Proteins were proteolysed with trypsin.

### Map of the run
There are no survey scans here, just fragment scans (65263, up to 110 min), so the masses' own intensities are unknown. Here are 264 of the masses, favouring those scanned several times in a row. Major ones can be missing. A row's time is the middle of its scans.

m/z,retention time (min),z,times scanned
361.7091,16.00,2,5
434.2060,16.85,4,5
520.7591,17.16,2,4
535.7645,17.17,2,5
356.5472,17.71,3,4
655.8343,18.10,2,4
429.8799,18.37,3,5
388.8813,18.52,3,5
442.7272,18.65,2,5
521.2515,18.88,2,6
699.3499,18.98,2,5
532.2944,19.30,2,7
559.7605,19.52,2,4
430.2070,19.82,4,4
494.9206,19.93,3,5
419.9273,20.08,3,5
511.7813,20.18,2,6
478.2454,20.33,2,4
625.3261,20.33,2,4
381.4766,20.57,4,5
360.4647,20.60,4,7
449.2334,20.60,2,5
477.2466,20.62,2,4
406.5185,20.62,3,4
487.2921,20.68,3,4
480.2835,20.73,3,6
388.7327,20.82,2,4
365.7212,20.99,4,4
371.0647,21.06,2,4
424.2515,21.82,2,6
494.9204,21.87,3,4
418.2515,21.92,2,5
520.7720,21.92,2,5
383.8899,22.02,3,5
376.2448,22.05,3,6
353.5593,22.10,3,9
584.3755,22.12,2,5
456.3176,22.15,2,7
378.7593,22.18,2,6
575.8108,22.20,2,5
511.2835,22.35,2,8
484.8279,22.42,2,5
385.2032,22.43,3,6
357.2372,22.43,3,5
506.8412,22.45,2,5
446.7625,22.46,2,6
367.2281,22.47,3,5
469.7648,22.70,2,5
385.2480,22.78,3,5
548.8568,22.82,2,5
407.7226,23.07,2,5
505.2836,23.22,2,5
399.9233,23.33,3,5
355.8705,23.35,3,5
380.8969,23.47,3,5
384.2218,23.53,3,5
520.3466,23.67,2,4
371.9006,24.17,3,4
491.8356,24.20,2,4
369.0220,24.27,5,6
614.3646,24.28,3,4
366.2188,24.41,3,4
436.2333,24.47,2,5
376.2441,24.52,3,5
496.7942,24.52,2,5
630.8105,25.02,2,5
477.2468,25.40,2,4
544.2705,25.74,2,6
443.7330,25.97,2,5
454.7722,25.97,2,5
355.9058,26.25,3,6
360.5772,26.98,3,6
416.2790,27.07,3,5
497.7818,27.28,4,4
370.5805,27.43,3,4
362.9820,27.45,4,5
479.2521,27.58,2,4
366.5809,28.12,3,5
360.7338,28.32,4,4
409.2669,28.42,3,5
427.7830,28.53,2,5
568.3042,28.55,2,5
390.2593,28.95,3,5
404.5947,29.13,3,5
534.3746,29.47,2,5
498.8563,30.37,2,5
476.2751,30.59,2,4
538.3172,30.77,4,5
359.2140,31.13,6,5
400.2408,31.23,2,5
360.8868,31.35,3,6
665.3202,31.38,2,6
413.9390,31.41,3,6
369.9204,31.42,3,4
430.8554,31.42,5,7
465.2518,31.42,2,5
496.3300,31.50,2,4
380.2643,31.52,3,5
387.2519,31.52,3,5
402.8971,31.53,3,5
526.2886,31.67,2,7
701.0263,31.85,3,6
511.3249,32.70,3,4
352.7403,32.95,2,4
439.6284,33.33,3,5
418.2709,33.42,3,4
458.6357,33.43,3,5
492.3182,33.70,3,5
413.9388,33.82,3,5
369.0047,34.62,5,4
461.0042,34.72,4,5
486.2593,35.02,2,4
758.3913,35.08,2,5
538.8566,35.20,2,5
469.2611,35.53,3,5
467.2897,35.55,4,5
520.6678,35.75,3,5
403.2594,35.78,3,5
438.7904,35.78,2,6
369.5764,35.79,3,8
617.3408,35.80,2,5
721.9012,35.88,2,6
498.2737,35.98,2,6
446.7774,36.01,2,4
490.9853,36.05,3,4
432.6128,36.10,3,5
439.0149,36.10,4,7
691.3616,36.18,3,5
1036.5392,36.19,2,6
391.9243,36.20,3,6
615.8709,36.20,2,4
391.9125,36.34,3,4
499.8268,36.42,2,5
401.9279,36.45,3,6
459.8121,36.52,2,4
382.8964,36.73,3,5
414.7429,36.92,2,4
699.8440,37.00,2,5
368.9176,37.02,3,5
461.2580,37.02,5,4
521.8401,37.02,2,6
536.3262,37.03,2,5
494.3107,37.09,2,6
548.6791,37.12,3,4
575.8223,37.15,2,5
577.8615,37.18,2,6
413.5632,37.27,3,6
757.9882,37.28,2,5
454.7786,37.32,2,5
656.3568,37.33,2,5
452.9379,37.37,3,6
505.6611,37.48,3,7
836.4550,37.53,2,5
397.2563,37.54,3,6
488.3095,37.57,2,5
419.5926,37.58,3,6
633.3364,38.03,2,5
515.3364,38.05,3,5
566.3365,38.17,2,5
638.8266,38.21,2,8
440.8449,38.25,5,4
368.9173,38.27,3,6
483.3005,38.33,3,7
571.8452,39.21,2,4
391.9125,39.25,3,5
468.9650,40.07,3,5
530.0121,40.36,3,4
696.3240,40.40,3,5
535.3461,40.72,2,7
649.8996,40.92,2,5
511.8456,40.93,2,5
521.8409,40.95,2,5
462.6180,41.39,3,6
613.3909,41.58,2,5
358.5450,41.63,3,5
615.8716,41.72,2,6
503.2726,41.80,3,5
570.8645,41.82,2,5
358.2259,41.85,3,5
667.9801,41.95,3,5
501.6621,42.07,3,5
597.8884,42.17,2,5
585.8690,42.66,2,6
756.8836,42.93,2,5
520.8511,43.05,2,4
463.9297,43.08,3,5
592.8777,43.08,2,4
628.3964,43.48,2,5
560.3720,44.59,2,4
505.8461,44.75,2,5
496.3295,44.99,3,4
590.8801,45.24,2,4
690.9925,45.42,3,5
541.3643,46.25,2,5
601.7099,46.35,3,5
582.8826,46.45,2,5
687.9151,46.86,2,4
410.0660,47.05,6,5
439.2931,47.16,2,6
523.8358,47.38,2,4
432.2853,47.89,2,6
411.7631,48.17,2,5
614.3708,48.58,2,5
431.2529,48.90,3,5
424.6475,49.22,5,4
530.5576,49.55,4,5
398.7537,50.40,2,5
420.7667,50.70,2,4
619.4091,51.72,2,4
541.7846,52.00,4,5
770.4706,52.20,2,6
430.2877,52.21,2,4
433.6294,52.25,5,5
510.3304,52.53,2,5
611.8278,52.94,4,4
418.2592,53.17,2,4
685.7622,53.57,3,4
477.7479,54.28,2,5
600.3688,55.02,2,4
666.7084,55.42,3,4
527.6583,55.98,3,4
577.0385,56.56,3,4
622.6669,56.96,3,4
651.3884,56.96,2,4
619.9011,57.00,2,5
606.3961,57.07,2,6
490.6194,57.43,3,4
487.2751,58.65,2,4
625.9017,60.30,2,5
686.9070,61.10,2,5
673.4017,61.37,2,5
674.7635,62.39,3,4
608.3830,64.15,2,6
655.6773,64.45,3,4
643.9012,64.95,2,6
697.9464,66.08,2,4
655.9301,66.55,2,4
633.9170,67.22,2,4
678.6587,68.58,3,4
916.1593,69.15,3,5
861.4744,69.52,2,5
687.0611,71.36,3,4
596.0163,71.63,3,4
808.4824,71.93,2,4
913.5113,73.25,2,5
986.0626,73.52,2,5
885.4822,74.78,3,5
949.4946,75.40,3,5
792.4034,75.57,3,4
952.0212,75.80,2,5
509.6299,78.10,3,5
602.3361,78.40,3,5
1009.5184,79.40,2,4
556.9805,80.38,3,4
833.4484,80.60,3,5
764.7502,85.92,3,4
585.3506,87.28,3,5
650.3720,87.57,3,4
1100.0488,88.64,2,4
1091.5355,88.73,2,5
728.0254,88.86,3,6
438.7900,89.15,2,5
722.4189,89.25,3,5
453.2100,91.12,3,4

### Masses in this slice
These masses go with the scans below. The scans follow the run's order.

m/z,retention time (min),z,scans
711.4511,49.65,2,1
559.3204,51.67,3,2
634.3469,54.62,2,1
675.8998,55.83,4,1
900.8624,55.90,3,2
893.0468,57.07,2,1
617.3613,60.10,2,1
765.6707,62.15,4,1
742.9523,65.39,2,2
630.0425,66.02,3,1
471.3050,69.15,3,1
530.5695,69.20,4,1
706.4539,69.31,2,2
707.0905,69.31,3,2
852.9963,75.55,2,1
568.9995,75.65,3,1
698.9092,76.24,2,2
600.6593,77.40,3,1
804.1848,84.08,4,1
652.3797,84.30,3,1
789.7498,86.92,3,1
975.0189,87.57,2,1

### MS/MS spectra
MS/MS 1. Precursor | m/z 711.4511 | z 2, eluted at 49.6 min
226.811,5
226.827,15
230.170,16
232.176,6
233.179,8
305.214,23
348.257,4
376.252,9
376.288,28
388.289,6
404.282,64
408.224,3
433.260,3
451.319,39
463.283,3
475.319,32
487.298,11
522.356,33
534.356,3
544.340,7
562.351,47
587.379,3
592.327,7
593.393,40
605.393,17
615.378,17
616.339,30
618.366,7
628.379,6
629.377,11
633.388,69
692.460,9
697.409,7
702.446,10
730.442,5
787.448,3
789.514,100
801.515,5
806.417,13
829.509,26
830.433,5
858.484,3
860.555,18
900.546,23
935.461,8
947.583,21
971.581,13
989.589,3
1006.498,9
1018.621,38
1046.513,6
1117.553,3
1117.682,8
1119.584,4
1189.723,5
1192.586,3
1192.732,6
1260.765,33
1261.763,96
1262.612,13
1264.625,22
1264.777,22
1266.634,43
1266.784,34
Top candidate: (tmtpro)-VASAPVAAK(tmtpro)
ID confidence: very strong, 99%
Annotation: 451.319 = y1, 522.356 = y2, 593.393 = y3, 692.460 = y4, 789.514 = y5, 860.555 = y6, 947.583 = y7, 1018.621 = y8, 404.282 = b1, 475.319 = b2, 562.351 = b3, 633.388 = b4, 730.442 = b5, 829.509 = b6, 900.546 = b7, 971.581 = b8, 544.340 = b3-H2O, 615.378 = b4-H2O, 376.288 = a1, 534.356 = a3, 605.393 = a4, 801.515 = a6, 702.446 = parent-H2O++, 305.214 = intact tag
Another precursor seems to contribute: (tmtpro)-ASEVDEALQR (2+, m/z 711.38): 463.283 = b2, 487.298 = y4, 592.327 = b3, 616.339 = y5, 806.417 = b5, 830.433 = y7, 935.461 = b6, 1006.498 = b7, 1046.513 = y9, 1119.584 = b8

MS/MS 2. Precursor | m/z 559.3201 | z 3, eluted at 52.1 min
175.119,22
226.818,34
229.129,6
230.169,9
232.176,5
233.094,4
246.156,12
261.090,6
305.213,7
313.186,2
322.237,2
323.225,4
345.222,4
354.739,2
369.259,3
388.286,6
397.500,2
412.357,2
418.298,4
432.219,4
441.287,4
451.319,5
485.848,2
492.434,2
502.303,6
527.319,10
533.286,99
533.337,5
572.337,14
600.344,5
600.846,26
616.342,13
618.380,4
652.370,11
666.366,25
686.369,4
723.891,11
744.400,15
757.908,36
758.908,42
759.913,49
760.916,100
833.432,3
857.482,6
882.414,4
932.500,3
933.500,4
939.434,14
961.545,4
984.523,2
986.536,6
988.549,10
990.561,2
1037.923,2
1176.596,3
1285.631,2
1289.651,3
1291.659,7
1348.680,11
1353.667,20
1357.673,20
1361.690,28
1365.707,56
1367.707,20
Top candidate: no confident match

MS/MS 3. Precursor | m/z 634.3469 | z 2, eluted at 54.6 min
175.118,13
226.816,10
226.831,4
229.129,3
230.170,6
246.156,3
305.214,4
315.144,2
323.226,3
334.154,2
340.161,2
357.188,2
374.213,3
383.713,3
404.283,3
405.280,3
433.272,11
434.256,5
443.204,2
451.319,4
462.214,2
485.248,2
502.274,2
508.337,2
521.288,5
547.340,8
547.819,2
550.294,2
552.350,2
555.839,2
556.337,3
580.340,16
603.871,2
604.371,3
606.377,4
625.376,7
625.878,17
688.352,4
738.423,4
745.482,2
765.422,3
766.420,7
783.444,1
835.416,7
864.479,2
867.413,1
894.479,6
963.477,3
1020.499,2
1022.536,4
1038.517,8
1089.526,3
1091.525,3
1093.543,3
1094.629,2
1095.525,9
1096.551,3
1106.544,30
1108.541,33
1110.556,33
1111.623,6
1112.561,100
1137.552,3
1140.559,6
Top candidate: (tmtpro)-QFWQQAR
ID confidence: very strong, 99%
Annotation: 175.118 = y1, 246.156 = y2, 374.213 = y3, 502.274 = y4, 688.352 = y5, 835.416 = y6, 433.272 = b1, 580.340 = b2, 766.420 = b3, 894.479 = b4, 1022.536 = b5, 229.129 = y2-NH3, 357.188 = y3-NH3, 485.248 = y4-NH3, 405.280 = a1, 552.350 = a2, 738.423 = a3, 443.204 = internal WQQ, 462.214 = internal FWQ, 305.214 = intact tag

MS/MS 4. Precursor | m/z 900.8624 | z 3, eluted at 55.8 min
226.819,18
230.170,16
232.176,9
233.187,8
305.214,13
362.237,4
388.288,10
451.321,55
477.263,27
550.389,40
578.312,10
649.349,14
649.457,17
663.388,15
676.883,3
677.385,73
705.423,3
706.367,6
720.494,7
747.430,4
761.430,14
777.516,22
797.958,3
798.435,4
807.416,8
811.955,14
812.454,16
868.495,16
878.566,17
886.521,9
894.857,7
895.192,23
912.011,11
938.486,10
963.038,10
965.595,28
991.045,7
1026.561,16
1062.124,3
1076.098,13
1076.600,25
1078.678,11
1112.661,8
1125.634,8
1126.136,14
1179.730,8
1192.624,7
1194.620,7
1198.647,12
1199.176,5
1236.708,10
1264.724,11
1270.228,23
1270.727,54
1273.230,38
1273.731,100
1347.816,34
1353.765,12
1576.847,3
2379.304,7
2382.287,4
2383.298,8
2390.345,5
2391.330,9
Top candidate: (tmtpro)-GDTAGTGGK(tmtpro)PATLSTGAVVK(tmtpro)
ID confidence: very strong, 99%
Annotation: 451.321 = y1, 550.389 = y2, 649.457 = y3, 720.494 = y4, 777.516 = y5, 878.566 = y6, 965.595 = y7, 1078.678 = y8, 1179.730 = y9, 1347.816 = y11, 1112.661 = y18++, 362.237 = b1, 477.263 = b2, 578.312 = b3, 649.349 = b4, 706.367 = b5, 807.416 = b6, 1353.765 = b9, 677.385 = b9++, 761.430 = b11++, 811.955 = b12++, 868.495 = b13++, 912.011 = b14++, 991.045 = b16++, 1026.561 = b17++, 1076.098 = b18++, 1125.634 = b19++, 894.857 = parent-H2O+++, 895.192 = parent-NH3+++, 305.214 = intact tag, 812.454 = b12++ iso1, 1076.600 = b18++ iso1, 1126.136 = b19++ iso1

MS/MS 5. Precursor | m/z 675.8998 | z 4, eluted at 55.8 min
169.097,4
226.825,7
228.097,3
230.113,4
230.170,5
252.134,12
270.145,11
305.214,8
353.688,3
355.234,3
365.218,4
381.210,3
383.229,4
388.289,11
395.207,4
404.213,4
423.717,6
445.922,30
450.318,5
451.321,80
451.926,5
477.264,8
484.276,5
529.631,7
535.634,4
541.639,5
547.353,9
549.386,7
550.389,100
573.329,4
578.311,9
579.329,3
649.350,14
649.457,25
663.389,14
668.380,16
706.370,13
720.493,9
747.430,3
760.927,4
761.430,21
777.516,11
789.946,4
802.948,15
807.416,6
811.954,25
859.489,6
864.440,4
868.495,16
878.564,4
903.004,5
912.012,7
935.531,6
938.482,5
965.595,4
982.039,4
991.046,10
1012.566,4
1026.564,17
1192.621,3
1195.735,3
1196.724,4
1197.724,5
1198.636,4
The same neutral mass as scan 4, at another charge and at about the same time. The peaks in common include that scan's b17++, y1, y2, y3, y4, y5, y6 and y7.
Top candidate: (tmtpro)-GDTAGTGGK(tmtpro)PATLSTGAVVK(tmtpro)
ID confidence: very strong, 99%
Annotation: 451.321 = y1, 550.389 = y2, 649.457 = y3, 720.493 = y4, 777.516 = y5, 878.564 = y6, 965.595 = y7, 477.264 = b2, 578.311 = b3, 649.350 = b4, 706.370 = b5, 807.416 = b6, 864.440 = b7, 761.430 = b11++, 811.954 = b12++, 868.495 = b13++, 912.012 = b14++, 991.046 = b16++, 1026.564 = b17++, 668.380 = b9-H2O++, 802.948 = b12-H2O++, 859.489 = b13-H2O++, 903.004 = b14-H2O++, 982.039 = b16-H2O++, 169.097 = internal PA, 230.113 = internal TAG, 252.134 = internal PAT-H2O, 270.145 = internal PAT, 383.229 = internal PATL, 547.353 = internal GGK(tmtpro), 305.214 = intact tag

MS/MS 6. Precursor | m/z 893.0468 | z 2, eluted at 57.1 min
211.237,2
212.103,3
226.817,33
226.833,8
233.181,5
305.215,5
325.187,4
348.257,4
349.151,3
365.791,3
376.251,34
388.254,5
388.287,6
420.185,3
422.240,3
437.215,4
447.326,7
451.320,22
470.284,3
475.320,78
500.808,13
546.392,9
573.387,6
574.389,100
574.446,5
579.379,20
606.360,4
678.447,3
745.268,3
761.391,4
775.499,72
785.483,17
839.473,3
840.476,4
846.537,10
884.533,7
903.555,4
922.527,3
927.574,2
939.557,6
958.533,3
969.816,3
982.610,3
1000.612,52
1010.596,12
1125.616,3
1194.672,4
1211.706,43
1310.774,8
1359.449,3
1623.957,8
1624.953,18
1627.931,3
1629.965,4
Top candidate: (tmtpro)-AVVPNPGAPVQK(tmtpro)
ID confidence: very strong, 99%
Annotation: 451.320 = y1, 579.379 = y2, 678.447 = y3, 775.499 = y4, 846.537 = y5, 903.555 = y6, 1000.612 = y7, 500.808 = y7++, 1211.706 = y9, 606.360 = y9++, 1310.774 = y10, 376.251 = b1, 475.320 = b2, 574.389 = b3, 785.483 = b5, 939.557 = b7, 1010.596 = b8, 1194.672 = y9-NH3, 922.527 = b7-NH3, 348.257 = a1, 447.326 = a2, 546.392 = a3, 884.533 = parent-NH3++, 212.103 = internal PN, 325.187 = internal PVQ, 422.240 = internal PGAPV, 437.215 = internal PNPGA, 305.215 = intact tag

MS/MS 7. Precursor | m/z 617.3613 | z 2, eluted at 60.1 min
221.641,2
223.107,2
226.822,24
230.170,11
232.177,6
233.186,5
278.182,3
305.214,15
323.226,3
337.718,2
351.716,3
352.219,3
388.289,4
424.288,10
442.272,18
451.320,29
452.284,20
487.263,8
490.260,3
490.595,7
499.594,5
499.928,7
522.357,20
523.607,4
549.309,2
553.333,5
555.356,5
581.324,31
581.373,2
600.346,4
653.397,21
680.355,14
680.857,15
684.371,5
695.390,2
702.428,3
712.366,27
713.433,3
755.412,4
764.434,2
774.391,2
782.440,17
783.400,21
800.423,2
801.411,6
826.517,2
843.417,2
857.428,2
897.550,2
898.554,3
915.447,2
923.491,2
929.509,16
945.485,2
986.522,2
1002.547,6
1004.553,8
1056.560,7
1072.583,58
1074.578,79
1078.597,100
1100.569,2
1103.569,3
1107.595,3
Top candidate: unidentified

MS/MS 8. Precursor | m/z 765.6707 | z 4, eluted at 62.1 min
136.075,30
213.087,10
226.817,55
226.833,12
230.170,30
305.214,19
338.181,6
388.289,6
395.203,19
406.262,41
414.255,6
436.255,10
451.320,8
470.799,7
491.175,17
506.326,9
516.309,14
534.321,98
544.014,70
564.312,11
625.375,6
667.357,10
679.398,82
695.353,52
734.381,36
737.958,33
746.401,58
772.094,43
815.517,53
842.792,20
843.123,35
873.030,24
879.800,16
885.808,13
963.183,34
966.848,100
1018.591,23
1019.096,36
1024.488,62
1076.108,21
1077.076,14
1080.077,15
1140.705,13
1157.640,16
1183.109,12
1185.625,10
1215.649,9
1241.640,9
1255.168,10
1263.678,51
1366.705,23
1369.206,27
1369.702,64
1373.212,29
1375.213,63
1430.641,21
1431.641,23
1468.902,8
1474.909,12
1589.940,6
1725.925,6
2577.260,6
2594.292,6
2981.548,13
Top candidate: (tmtpro)-TQPDYDYQDGK(tmtpro)SILK(tmtpro)GYR
ID confidence: very strong, 99%
Annotation: 338.181 = y2, 395.203 = y3, 414.255 = y4++, 470.799 = y5++, 1140.705 = y7, 815.517 = y9++, 544.014 = y9+++, 873.030 = y10++, 1018.591 = y12++, 679.398 = y12+++, 1076.108 = y13++, 1157.640 = y14++, 772.094 = y14+++, 1263.678 = y16++, 842.792 = y16+++, 406.262 = b1, 534.321 = b2, 746.401 = b4, 1024.488 = b6, 1430.641 = b9, 1255.168 = y16-NH3++, 516.309 = b2-H2O, 506.326 = a2, 213.087 = internal PD, 491.175 = internal PDYD, 136.075 = imm. Y, 305.214 = intact tag, 843.123 = y16+++ iso1, 1019.096 = y12++ iso1, 1431.641 = b9 iso1

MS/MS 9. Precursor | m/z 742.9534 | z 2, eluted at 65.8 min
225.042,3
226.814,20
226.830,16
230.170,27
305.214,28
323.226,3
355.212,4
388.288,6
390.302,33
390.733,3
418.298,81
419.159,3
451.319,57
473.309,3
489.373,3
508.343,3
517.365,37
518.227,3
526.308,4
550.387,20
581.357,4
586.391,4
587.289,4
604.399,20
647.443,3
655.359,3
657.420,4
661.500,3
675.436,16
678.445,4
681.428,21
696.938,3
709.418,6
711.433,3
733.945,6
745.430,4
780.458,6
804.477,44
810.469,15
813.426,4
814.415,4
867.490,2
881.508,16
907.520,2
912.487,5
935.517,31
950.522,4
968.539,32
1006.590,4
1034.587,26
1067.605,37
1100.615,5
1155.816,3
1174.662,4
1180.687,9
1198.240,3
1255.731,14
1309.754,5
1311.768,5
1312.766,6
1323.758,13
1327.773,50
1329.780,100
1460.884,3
Top candidate: (tmtpro)-IVSAEMVK(tmtpro)
ID confidence: very strong, 99%
Annotation: 451.319 = y1, 550.387 = y2, 681.428 = y3, 810.469 = y4, 881.508 = y5, 968.539 = y6, 1067.605 = y7, 418.298 = b1, 517.365 = b2, 604.399 = b3, 675.436 = b4, 804.477 = b5, 935.517 = b6, 1034.587 = b7, 950.522 = y6-H2O, 586.391 = b3-H2O, 657.420 = b4-H2O, 390.302 = a1, 489.373 = a2, 647.443 = a4, 907.520 = a6, 1006.590 = a7, 733.945 = parent-H2O++, 419.159 = internal SAEM, 305.214 = intact tag

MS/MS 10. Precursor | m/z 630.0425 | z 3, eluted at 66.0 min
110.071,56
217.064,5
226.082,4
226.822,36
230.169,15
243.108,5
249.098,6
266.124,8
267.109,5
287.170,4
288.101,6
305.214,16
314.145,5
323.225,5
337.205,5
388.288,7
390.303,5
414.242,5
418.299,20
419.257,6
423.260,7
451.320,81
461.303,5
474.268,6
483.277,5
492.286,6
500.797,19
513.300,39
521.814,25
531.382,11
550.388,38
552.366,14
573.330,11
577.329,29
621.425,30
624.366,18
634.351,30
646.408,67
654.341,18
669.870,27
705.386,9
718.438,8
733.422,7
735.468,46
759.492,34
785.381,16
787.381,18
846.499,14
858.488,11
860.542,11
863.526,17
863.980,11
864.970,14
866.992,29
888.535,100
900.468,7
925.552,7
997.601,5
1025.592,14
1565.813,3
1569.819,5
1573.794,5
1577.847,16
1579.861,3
Top candidate: (tmtpro)-LLDLEHQNAVK(tmtpro)
ID confidence: very strong, 99%
Annotation: 451.320 = y1, 550.388 = y2, 621.425 = y3, 735.468 = y4, 863.526 = y5, 500.797 = y6++, 418.299 = b1, 531.382 = b2, 646.408 = b3, 759.492 = b4, 888.535 = b5, 1025.592 = b6, 513.300 = b6++, 577.329 = b7++, 634.351 = b8++, 669.870 = b9++, 718.438 = y4-NH3, 846.499 = y5-NH3, 492.286 = y6-NH3++, 390.303 = a1, 860.542 = a5, 997.601 = a6, 624.366 = parent-NH3+++, 243.108 = internal QN, 249.098 = internal EH-H2O, 266.124 = internal HQ, 267.109 = internal EH, 314.145 = internal QNA, 110.071 = imm. H, 305.214 = intact tag

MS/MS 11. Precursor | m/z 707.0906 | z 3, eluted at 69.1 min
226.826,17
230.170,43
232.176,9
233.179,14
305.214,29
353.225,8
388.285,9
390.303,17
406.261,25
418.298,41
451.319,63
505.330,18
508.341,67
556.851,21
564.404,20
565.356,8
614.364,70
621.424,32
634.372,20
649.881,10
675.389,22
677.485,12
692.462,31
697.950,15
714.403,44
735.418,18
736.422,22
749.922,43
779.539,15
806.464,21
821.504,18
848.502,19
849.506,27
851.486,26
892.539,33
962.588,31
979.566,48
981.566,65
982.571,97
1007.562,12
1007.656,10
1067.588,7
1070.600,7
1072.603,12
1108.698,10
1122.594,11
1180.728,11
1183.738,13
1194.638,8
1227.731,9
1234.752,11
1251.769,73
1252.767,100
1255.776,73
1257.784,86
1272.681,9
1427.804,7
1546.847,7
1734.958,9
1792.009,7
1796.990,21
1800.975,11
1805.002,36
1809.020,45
Top candidate: (tmtpro)-IFK(tmtpro)DDAEALGK(tmtpro)
ID confidence: very strong, 99%
Annotation: 451.319 = y1, 508.341 = y2, 621.424 = y3, 692.462 = y4, 821.504 = y5, 892.539 = y6, 1007.562 = y7, 1122.594 = y8, 851.486 = y10++, 418.298 = b1, 556.851 = b4++, 1227.731 = b5, 614.364 = b5++, 649.881 = b6++, 1427.804 = b7, 714.403 = b7++, 749.922 = b8++, 806.464 = b9++, 390.303 = a1, 305.214 = intact tag

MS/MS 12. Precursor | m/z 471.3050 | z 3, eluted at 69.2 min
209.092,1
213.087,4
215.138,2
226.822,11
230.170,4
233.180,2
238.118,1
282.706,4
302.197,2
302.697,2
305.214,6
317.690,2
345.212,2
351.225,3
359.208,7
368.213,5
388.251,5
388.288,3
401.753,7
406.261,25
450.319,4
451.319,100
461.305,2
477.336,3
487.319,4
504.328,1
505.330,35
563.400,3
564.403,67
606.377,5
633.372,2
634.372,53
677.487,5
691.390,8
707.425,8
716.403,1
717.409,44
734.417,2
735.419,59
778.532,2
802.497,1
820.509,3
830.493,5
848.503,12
Top candidate: (tmtpro)-TVETLLK(tmtpro)
ID confidence: very strong, 98%
Annotation: 451.319 = y1, 564.403 = y2, 282.706 = y2++, 677.487 = y3, 778.532 = y4, 406.261 = b1, 505.330 = b2, 634.372 = b3, 735.419 = b4, 848.503 = b5, 487.319 = b2-H2O, 717.409 = b4-H2O, 830.493 = b5-H2O, 477.336 = a2, 606.377 = a3, 707.425 = a4, 820.509 = a5, 215.138 = internal TL, 305.214 = intact tag

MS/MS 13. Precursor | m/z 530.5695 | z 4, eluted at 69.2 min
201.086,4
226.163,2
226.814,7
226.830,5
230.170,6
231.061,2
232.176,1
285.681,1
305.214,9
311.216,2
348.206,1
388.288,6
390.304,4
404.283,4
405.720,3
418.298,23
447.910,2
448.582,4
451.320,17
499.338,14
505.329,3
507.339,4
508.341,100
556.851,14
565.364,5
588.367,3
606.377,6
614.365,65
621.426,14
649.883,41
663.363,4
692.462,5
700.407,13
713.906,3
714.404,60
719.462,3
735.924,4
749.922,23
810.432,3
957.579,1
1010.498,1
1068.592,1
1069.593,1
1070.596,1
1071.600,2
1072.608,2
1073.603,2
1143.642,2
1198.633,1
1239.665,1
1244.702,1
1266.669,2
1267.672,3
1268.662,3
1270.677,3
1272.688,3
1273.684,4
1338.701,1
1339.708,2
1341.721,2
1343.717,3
The same neutral mass as scan 11, in a different charge state and at about the same time. Shared peaks include scan 11's b5++, b6++, b7++, b8++, y1, y2, y3 and y4.
Top candidate: (tmtpro)-IFK(tmtpro)DDAEALGK(tmtpro)
ID confidence: very strong, 99%
Annotation: 451.320 = y1, 226.163 = y1++, 508.341 = y2, 621.426 = y3, 311.216 = y3++, 692.462 = y4, 418.298 = b1, 565.364 = b2, 499.338 = b3++, 556.851 = b4++, 614.365 = b5++, 649.883 = b6++, 714.404 = b7++, 749.922 = b8++, 390.304 = a1, 201.086 = internal AE, 231.061 = internal DD, 663.363 = internal K(tmtpro)DD, 810.432 = internal FK(tmtpro)DD, 305.214 = intact tag

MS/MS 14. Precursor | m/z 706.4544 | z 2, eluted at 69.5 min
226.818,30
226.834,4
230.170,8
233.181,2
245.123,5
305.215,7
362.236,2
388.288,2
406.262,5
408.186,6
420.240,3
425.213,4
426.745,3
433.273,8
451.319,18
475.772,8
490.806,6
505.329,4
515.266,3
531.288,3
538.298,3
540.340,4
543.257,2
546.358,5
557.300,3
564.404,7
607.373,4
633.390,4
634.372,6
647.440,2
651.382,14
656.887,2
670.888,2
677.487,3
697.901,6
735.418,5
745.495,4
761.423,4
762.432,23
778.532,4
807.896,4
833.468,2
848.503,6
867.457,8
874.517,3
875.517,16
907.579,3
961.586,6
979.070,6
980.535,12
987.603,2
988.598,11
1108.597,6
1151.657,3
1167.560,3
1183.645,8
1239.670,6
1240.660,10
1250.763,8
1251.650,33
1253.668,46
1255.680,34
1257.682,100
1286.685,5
The same neutral mass as scan 12, at another charge and at about the same time. Recurring here: scan 12's b2, b3, b4, b5, y1, y2, y3 and y4.
Top candidate: (tmtpro)-TVETLLK(tmtpro)
ID confidence: strong, 90%
Annotation: 451.319 = y1, 564.404 = y2, 677.487 = y3, 778.532 = y4, 907.579 = y5, 406.262 = b1, 505.329 = b2, 634.372 = b3, 735.418 = b4, 848.503 = b5, 961.586 = b6, 305.215 = intact tag
Another precursor seems to contribute: (tmtpro)-QLSELIYSR (2+, m/z 706.91): 425.213 = y3, 538.298 = y4, 546.358 = b2, 633.390 = b3, 651.382 = y5, 762.432 = b4, 867.457 = y7, 875.517 = b5, 980.535 = y8, 988.598 = b6, 1151.657 = b7

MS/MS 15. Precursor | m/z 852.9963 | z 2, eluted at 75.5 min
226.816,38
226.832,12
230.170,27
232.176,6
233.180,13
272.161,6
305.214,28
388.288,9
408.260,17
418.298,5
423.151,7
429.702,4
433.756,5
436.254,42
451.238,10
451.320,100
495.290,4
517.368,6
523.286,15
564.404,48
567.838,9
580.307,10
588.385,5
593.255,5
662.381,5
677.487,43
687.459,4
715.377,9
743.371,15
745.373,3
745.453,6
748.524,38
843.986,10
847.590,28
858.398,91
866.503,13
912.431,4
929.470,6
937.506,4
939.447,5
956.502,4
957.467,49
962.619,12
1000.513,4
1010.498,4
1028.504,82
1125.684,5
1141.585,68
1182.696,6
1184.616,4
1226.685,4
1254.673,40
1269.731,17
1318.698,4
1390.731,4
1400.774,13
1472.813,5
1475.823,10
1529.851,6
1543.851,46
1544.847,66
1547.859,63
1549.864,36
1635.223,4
Top candidate: (tmtpro)-MSGYDVALIK(tmtpro)
ID confidence: very strong, 99%
Annotation: 451.320 = y1, 564.404 = y2, 677.487 = y3, 748.524 = y4, 847.590 = y5, 962.619 = y6, 1125.684 = y7, 1182.696 = y8, 1269.731 = y9, 436.254 = b1, 523.286 = b2, 580.307 = b3, 743.371 = b4, 858.398 = b5, 957.467 = b6, 1028.504 = b7, 1141.585 = b8, 1254.673 = b9, 939.447 = b6-H2O, 1010.498 = b7-H2O, 408.260 = a1, 495.290 = a2, 715.377 = a4, 929.470 = a6, 1000.513 = a7, 843.986 = parent-H2O++, 423.151 = internal SGYD, 305.214 = intact tag

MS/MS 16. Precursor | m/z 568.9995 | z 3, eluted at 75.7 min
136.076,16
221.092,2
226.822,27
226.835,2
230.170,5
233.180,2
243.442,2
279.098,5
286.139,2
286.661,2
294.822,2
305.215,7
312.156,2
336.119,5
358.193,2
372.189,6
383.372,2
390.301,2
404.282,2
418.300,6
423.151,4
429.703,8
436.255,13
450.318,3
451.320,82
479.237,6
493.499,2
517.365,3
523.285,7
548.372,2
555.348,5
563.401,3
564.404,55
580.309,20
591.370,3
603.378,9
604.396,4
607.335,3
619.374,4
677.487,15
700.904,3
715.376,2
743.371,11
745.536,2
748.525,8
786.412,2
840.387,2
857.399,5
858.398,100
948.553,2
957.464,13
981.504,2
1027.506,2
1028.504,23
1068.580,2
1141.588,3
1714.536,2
Same neutral mass as scan 15, at another charge and at about the same time. Shared peaks include scan 15's b5, b6, b7, b8, y1, y2, y3 and y4.
Top candidate: (tmtpro)-MSGYDVALIK(tmtpro)
ID confidence: very strong, 99%
Annotation: 451.320 = y1, 564.404 = y2, 677.487 = y3, 748.525 = y4, 436.255 = b1, 523.285 = b2, 580.309 = b3, 743.371 = b4, 858.398 = b5, 957.464 = b6, 1028.504 = b7, 1141.588 = b8, 840.387 = b5-H2O, 715.376 = a4, 221.092 = internal GY, 279.098 = internal YD, 286.139 = internal DVA, 336.119 = internal GYD, 423.151 = internal SGYD, 136.076 = imm. Y, 305.215 = intact tag

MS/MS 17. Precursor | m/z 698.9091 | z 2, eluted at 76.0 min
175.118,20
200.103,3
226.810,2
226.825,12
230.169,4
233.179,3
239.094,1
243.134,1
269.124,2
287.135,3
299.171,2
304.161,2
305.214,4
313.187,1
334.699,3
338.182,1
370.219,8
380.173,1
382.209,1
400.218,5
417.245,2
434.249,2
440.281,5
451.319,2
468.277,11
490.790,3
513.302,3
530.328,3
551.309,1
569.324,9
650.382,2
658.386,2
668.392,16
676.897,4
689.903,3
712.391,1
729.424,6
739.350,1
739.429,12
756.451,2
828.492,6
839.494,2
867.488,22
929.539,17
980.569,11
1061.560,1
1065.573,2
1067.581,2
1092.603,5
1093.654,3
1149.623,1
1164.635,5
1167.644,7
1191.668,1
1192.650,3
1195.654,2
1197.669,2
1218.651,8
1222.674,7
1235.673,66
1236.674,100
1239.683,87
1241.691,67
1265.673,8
Top candidate: (tmtpro)-YTVAQLLER
ID confidence: very strong, 99%
Annotation: 175.118 = y1, 304.161 = y2, 417.245 = y3, 530.328 = y4, 658.386 = y5, 729.424 = y6, 828.492 = y7, 929.539 = y8, 468.277 = b1, 569.324 = b2, 668.392 = b3, 739.429 = b4, 867.488 = b5, 980.569 = b6, 1093.654 = b7, 287.135 = y2-NH3, 400.218 = y3-NH3, 513.302 = y4-NH3, 712.391 = y6-NH3, 551.309 = b2-H2O, 650.382 = b3-H2O, 440.281 = a1, 839.494 = a5, 689.903 = parent-H2O++, 299.171 = internal VAQ, 313.187 = internal AQL, 305.214 = intact tag

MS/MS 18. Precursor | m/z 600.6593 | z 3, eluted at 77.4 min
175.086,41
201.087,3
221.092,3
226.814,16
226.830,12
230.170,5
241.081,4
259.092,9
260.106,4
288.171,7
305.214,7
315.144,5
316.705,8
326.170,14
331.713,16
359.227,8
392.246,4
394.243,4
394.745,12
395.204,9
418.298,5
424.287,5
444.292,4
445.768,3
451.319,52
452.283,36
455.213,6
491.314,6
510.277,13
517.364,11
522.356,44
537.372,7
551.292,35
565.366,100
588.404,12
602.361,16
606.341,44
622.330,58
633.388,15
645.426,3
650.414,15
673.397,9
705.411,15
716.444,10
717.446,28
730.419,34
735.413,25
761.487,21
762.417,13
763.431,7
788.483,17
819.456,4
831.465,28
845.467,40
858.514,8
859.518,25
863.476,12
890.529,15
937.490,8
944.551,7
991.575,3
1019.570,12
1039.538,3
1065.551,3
Top candidate: (tmtpro)-SVDVGTW(ox)IAGVGYR
ID confidence: strong, 90%
Annotation: 395.204 = y3, 551.292 = y5, 622.330 = y6, 735.413 = y7, 937.490 = y8, 392.246 = b1, 491.314 = b2, 606.341 = b3, 705.411 = b4, 863.476 = b6, 1065.551 = b7, 845.467 = b6-H2O, 305.214 = intact tag

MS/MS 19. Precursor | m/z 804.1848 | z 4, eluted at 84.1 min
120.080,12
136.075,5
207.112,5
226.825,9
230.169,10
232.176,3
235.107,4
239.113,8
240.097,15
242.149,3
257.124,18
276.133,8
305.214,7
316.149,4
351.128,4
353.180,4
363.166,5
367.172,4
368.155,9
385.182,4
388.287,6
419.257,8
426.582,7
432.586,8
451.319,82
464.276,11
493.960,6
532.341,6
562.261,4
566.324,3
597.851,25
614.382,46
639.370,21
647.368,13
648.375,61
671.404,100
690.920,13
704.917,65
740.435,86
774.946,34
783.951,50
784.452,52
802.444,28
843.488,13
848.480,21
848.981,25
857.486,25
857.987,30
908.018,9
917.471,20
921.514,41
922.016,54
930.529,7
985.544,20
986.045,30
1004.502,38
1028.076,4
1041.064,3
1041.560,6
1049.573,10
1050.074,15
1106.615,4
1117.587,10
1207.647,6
Top candidate: unidentified

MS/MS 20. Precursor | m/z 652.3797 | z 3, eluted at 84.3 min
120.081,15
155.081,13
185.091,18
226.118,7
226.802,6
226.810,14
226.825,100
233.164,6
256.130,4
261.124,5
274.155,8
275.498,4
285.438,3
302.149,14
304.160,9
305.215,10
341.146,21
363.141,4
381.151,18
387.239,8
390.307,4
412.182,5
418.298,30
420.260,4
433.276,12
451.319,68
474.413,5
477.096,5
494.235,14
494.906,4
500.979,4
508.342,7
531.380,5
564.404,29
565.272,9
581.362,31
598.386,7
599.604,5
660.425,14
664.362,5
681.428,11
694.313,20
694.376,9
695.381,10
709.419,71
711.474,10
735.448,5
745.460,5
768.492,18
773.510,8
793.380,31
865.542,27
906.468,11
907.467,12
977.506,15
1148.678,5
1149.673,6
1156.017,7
Top candidate: NEHIAEVLALPGFIK(tmtpro)
ID confidence: very strong, 99%
Annotation: 451.319 = y1, 564.404 = y2, 711.474 = y3, 768.492 = y4, 865.542 = y5, 433.276 = y5++, 381.151 = b3, 494.235 = b4, 565.272 = b5, 694.313 = b6, 793.380 = b7, 906.468 = b8, 977.506 = b9, 363.141 = b3-H2O, 302.149 = internal PGF, 120.081 = imm. F, 305.215 = intact tag, 907.467 = b8 iso1

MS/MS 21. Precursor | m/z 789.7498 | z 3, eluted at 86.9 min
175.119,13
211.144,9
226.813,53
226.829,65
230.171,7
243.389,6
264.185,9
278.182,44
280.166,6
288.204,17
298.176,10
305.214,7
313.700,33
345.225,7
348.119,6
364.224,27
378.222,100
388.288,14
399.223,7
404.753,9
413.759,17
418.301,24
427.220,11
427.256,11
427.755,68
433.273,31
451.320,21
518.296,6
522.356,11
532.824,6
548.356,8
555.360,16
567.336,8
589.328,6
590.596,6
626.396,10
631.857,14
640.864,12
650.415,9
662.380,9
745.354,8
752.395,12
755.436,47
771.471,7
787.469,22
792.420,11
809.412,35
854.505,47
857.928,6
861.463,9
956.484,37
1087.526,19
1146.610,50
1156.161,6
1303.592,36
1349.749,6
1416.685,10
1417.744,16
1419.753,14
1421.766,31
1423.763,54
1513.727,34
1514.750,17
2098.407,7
Top candidate: (tmtpro)-IHAEVPLSEMFGYATQ(deam)LR
ID confidence: very strong, 98%
Annotation: 175.119 = y1, 288.204 = y2, 518.296 = y4, 589.328 = y5, 752.395 = y6, 809.412 = y7, 956.484 = y8, 1087.526 = y9, 1303.592 = y11, 1416.685 = y12, 1513.727 = y13, 418.301 = b1, 555.360 = b2, 278.182 = b2++, 626.396 = b3, 313.700 = b3++, 755.436 = b4, 378.222 = b4++, 854.505 = b5, 427.755 = b5++, 532.824 = b7++, 640.864 = b9++, 567.336 = b8-H2O++, 631.857 = b9-H2O++, 211.144 = internal PL, 280.166 = internal PLS-H2O, 298.176 = internal PLS, 427.220 = internal PLSE, 305.214 = intact tag

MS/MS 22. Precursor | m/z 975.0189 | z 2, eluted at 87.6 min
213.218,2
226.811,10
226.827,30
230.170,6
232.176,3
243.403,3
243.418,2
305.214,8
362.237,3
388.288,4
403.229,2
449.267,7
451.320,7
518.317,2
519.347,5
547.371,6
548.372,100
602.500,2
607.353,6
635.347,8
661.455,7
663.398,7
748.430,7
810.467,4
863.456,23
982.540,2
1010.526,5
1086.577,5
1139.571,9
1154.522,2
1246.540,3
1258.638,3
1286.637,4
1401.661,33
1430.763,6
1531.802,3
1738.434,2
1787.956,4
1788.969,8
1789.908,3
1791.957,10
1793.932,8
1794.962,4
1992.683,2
Top candidate: (tmtpro)-GSWLDFEFDPK(tmtpro)
ID confidence: very strong, 99%
Annotation: 451.320 = y1, 548.372 = y2, 663.398 = y3, 810.467 = y4, 1086.577 = y6, 362.237 = b1, 449.267 = b2, 635.347 = b3, 748.430 = b4, 863.456 = b5, 1010.526 = b6, 1139.571 = b7, 1286.637 = b8, 1401.661 = b9, 607.353 = a3, 1258.638 = a8, 305.214 = intact tag

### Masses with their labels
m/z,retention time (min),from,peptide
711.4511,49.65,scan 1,(tmtpro)-VASAPVAAK(tmtpro)
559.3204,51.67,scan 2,unlabelled
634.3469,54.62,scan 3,(tmtpro)-QFWQQAR
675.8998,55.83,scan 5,(tmtpro)-GDTAGTGGK(tmtpro)PATLSTGAVVK(tmtpro)
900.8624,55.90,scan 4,(tmtpro)-GDTAGTGGK(tmtpro)PATLSTGAVVK(tmtpro)
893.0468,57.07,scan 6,(tmtpro)-AVVPNPGAPVQK(tmtpro)
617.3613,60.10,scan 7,unlabelled
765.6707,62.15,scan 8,(tmtpro)-TQPDYDYQDGK(tmtpro)SILK(tmtpro)GYR
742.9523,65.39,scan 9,(tmtpro)-IVSAEMVK(tmtpro)
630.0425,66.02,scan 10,(tmtpro)-LLDLEHQNAVK(tmtpro)
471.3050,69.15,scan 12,(tmtpro)-TVETLLK(tmtpro)
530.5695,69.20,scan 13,(tmtpro)-IFK(tmtpro)DDAEALGK(tmtpro)
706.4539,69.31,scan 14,(tmtpro)-TVETLLK(tmtpro)
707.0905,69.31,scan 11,(tmtpro)-IFK(tmtpro)DDAEALGK(tmtpro)
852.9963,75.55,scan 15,(tmtpro)-MSGYDVALIK(tmtpro)
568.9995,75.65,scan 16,(tmtpro)-MSGYDVALIK(tmtpro)
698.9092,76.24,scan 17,(tmtpro)-YTVAQLLER
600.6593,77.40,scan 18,(tmtpro)-SVDVGTW(ox)IAGVGYR
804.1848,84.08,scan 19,unlabelled
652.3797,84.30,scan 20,NEHIAEVLALPGFIK(tmtpro)
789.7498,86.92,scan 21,(tmtpro)-IHAEVPLSEMFGYATQ(deam)LR
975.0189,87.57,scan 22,(tmtpro)-GSWLDFEFDPK(tmtpro)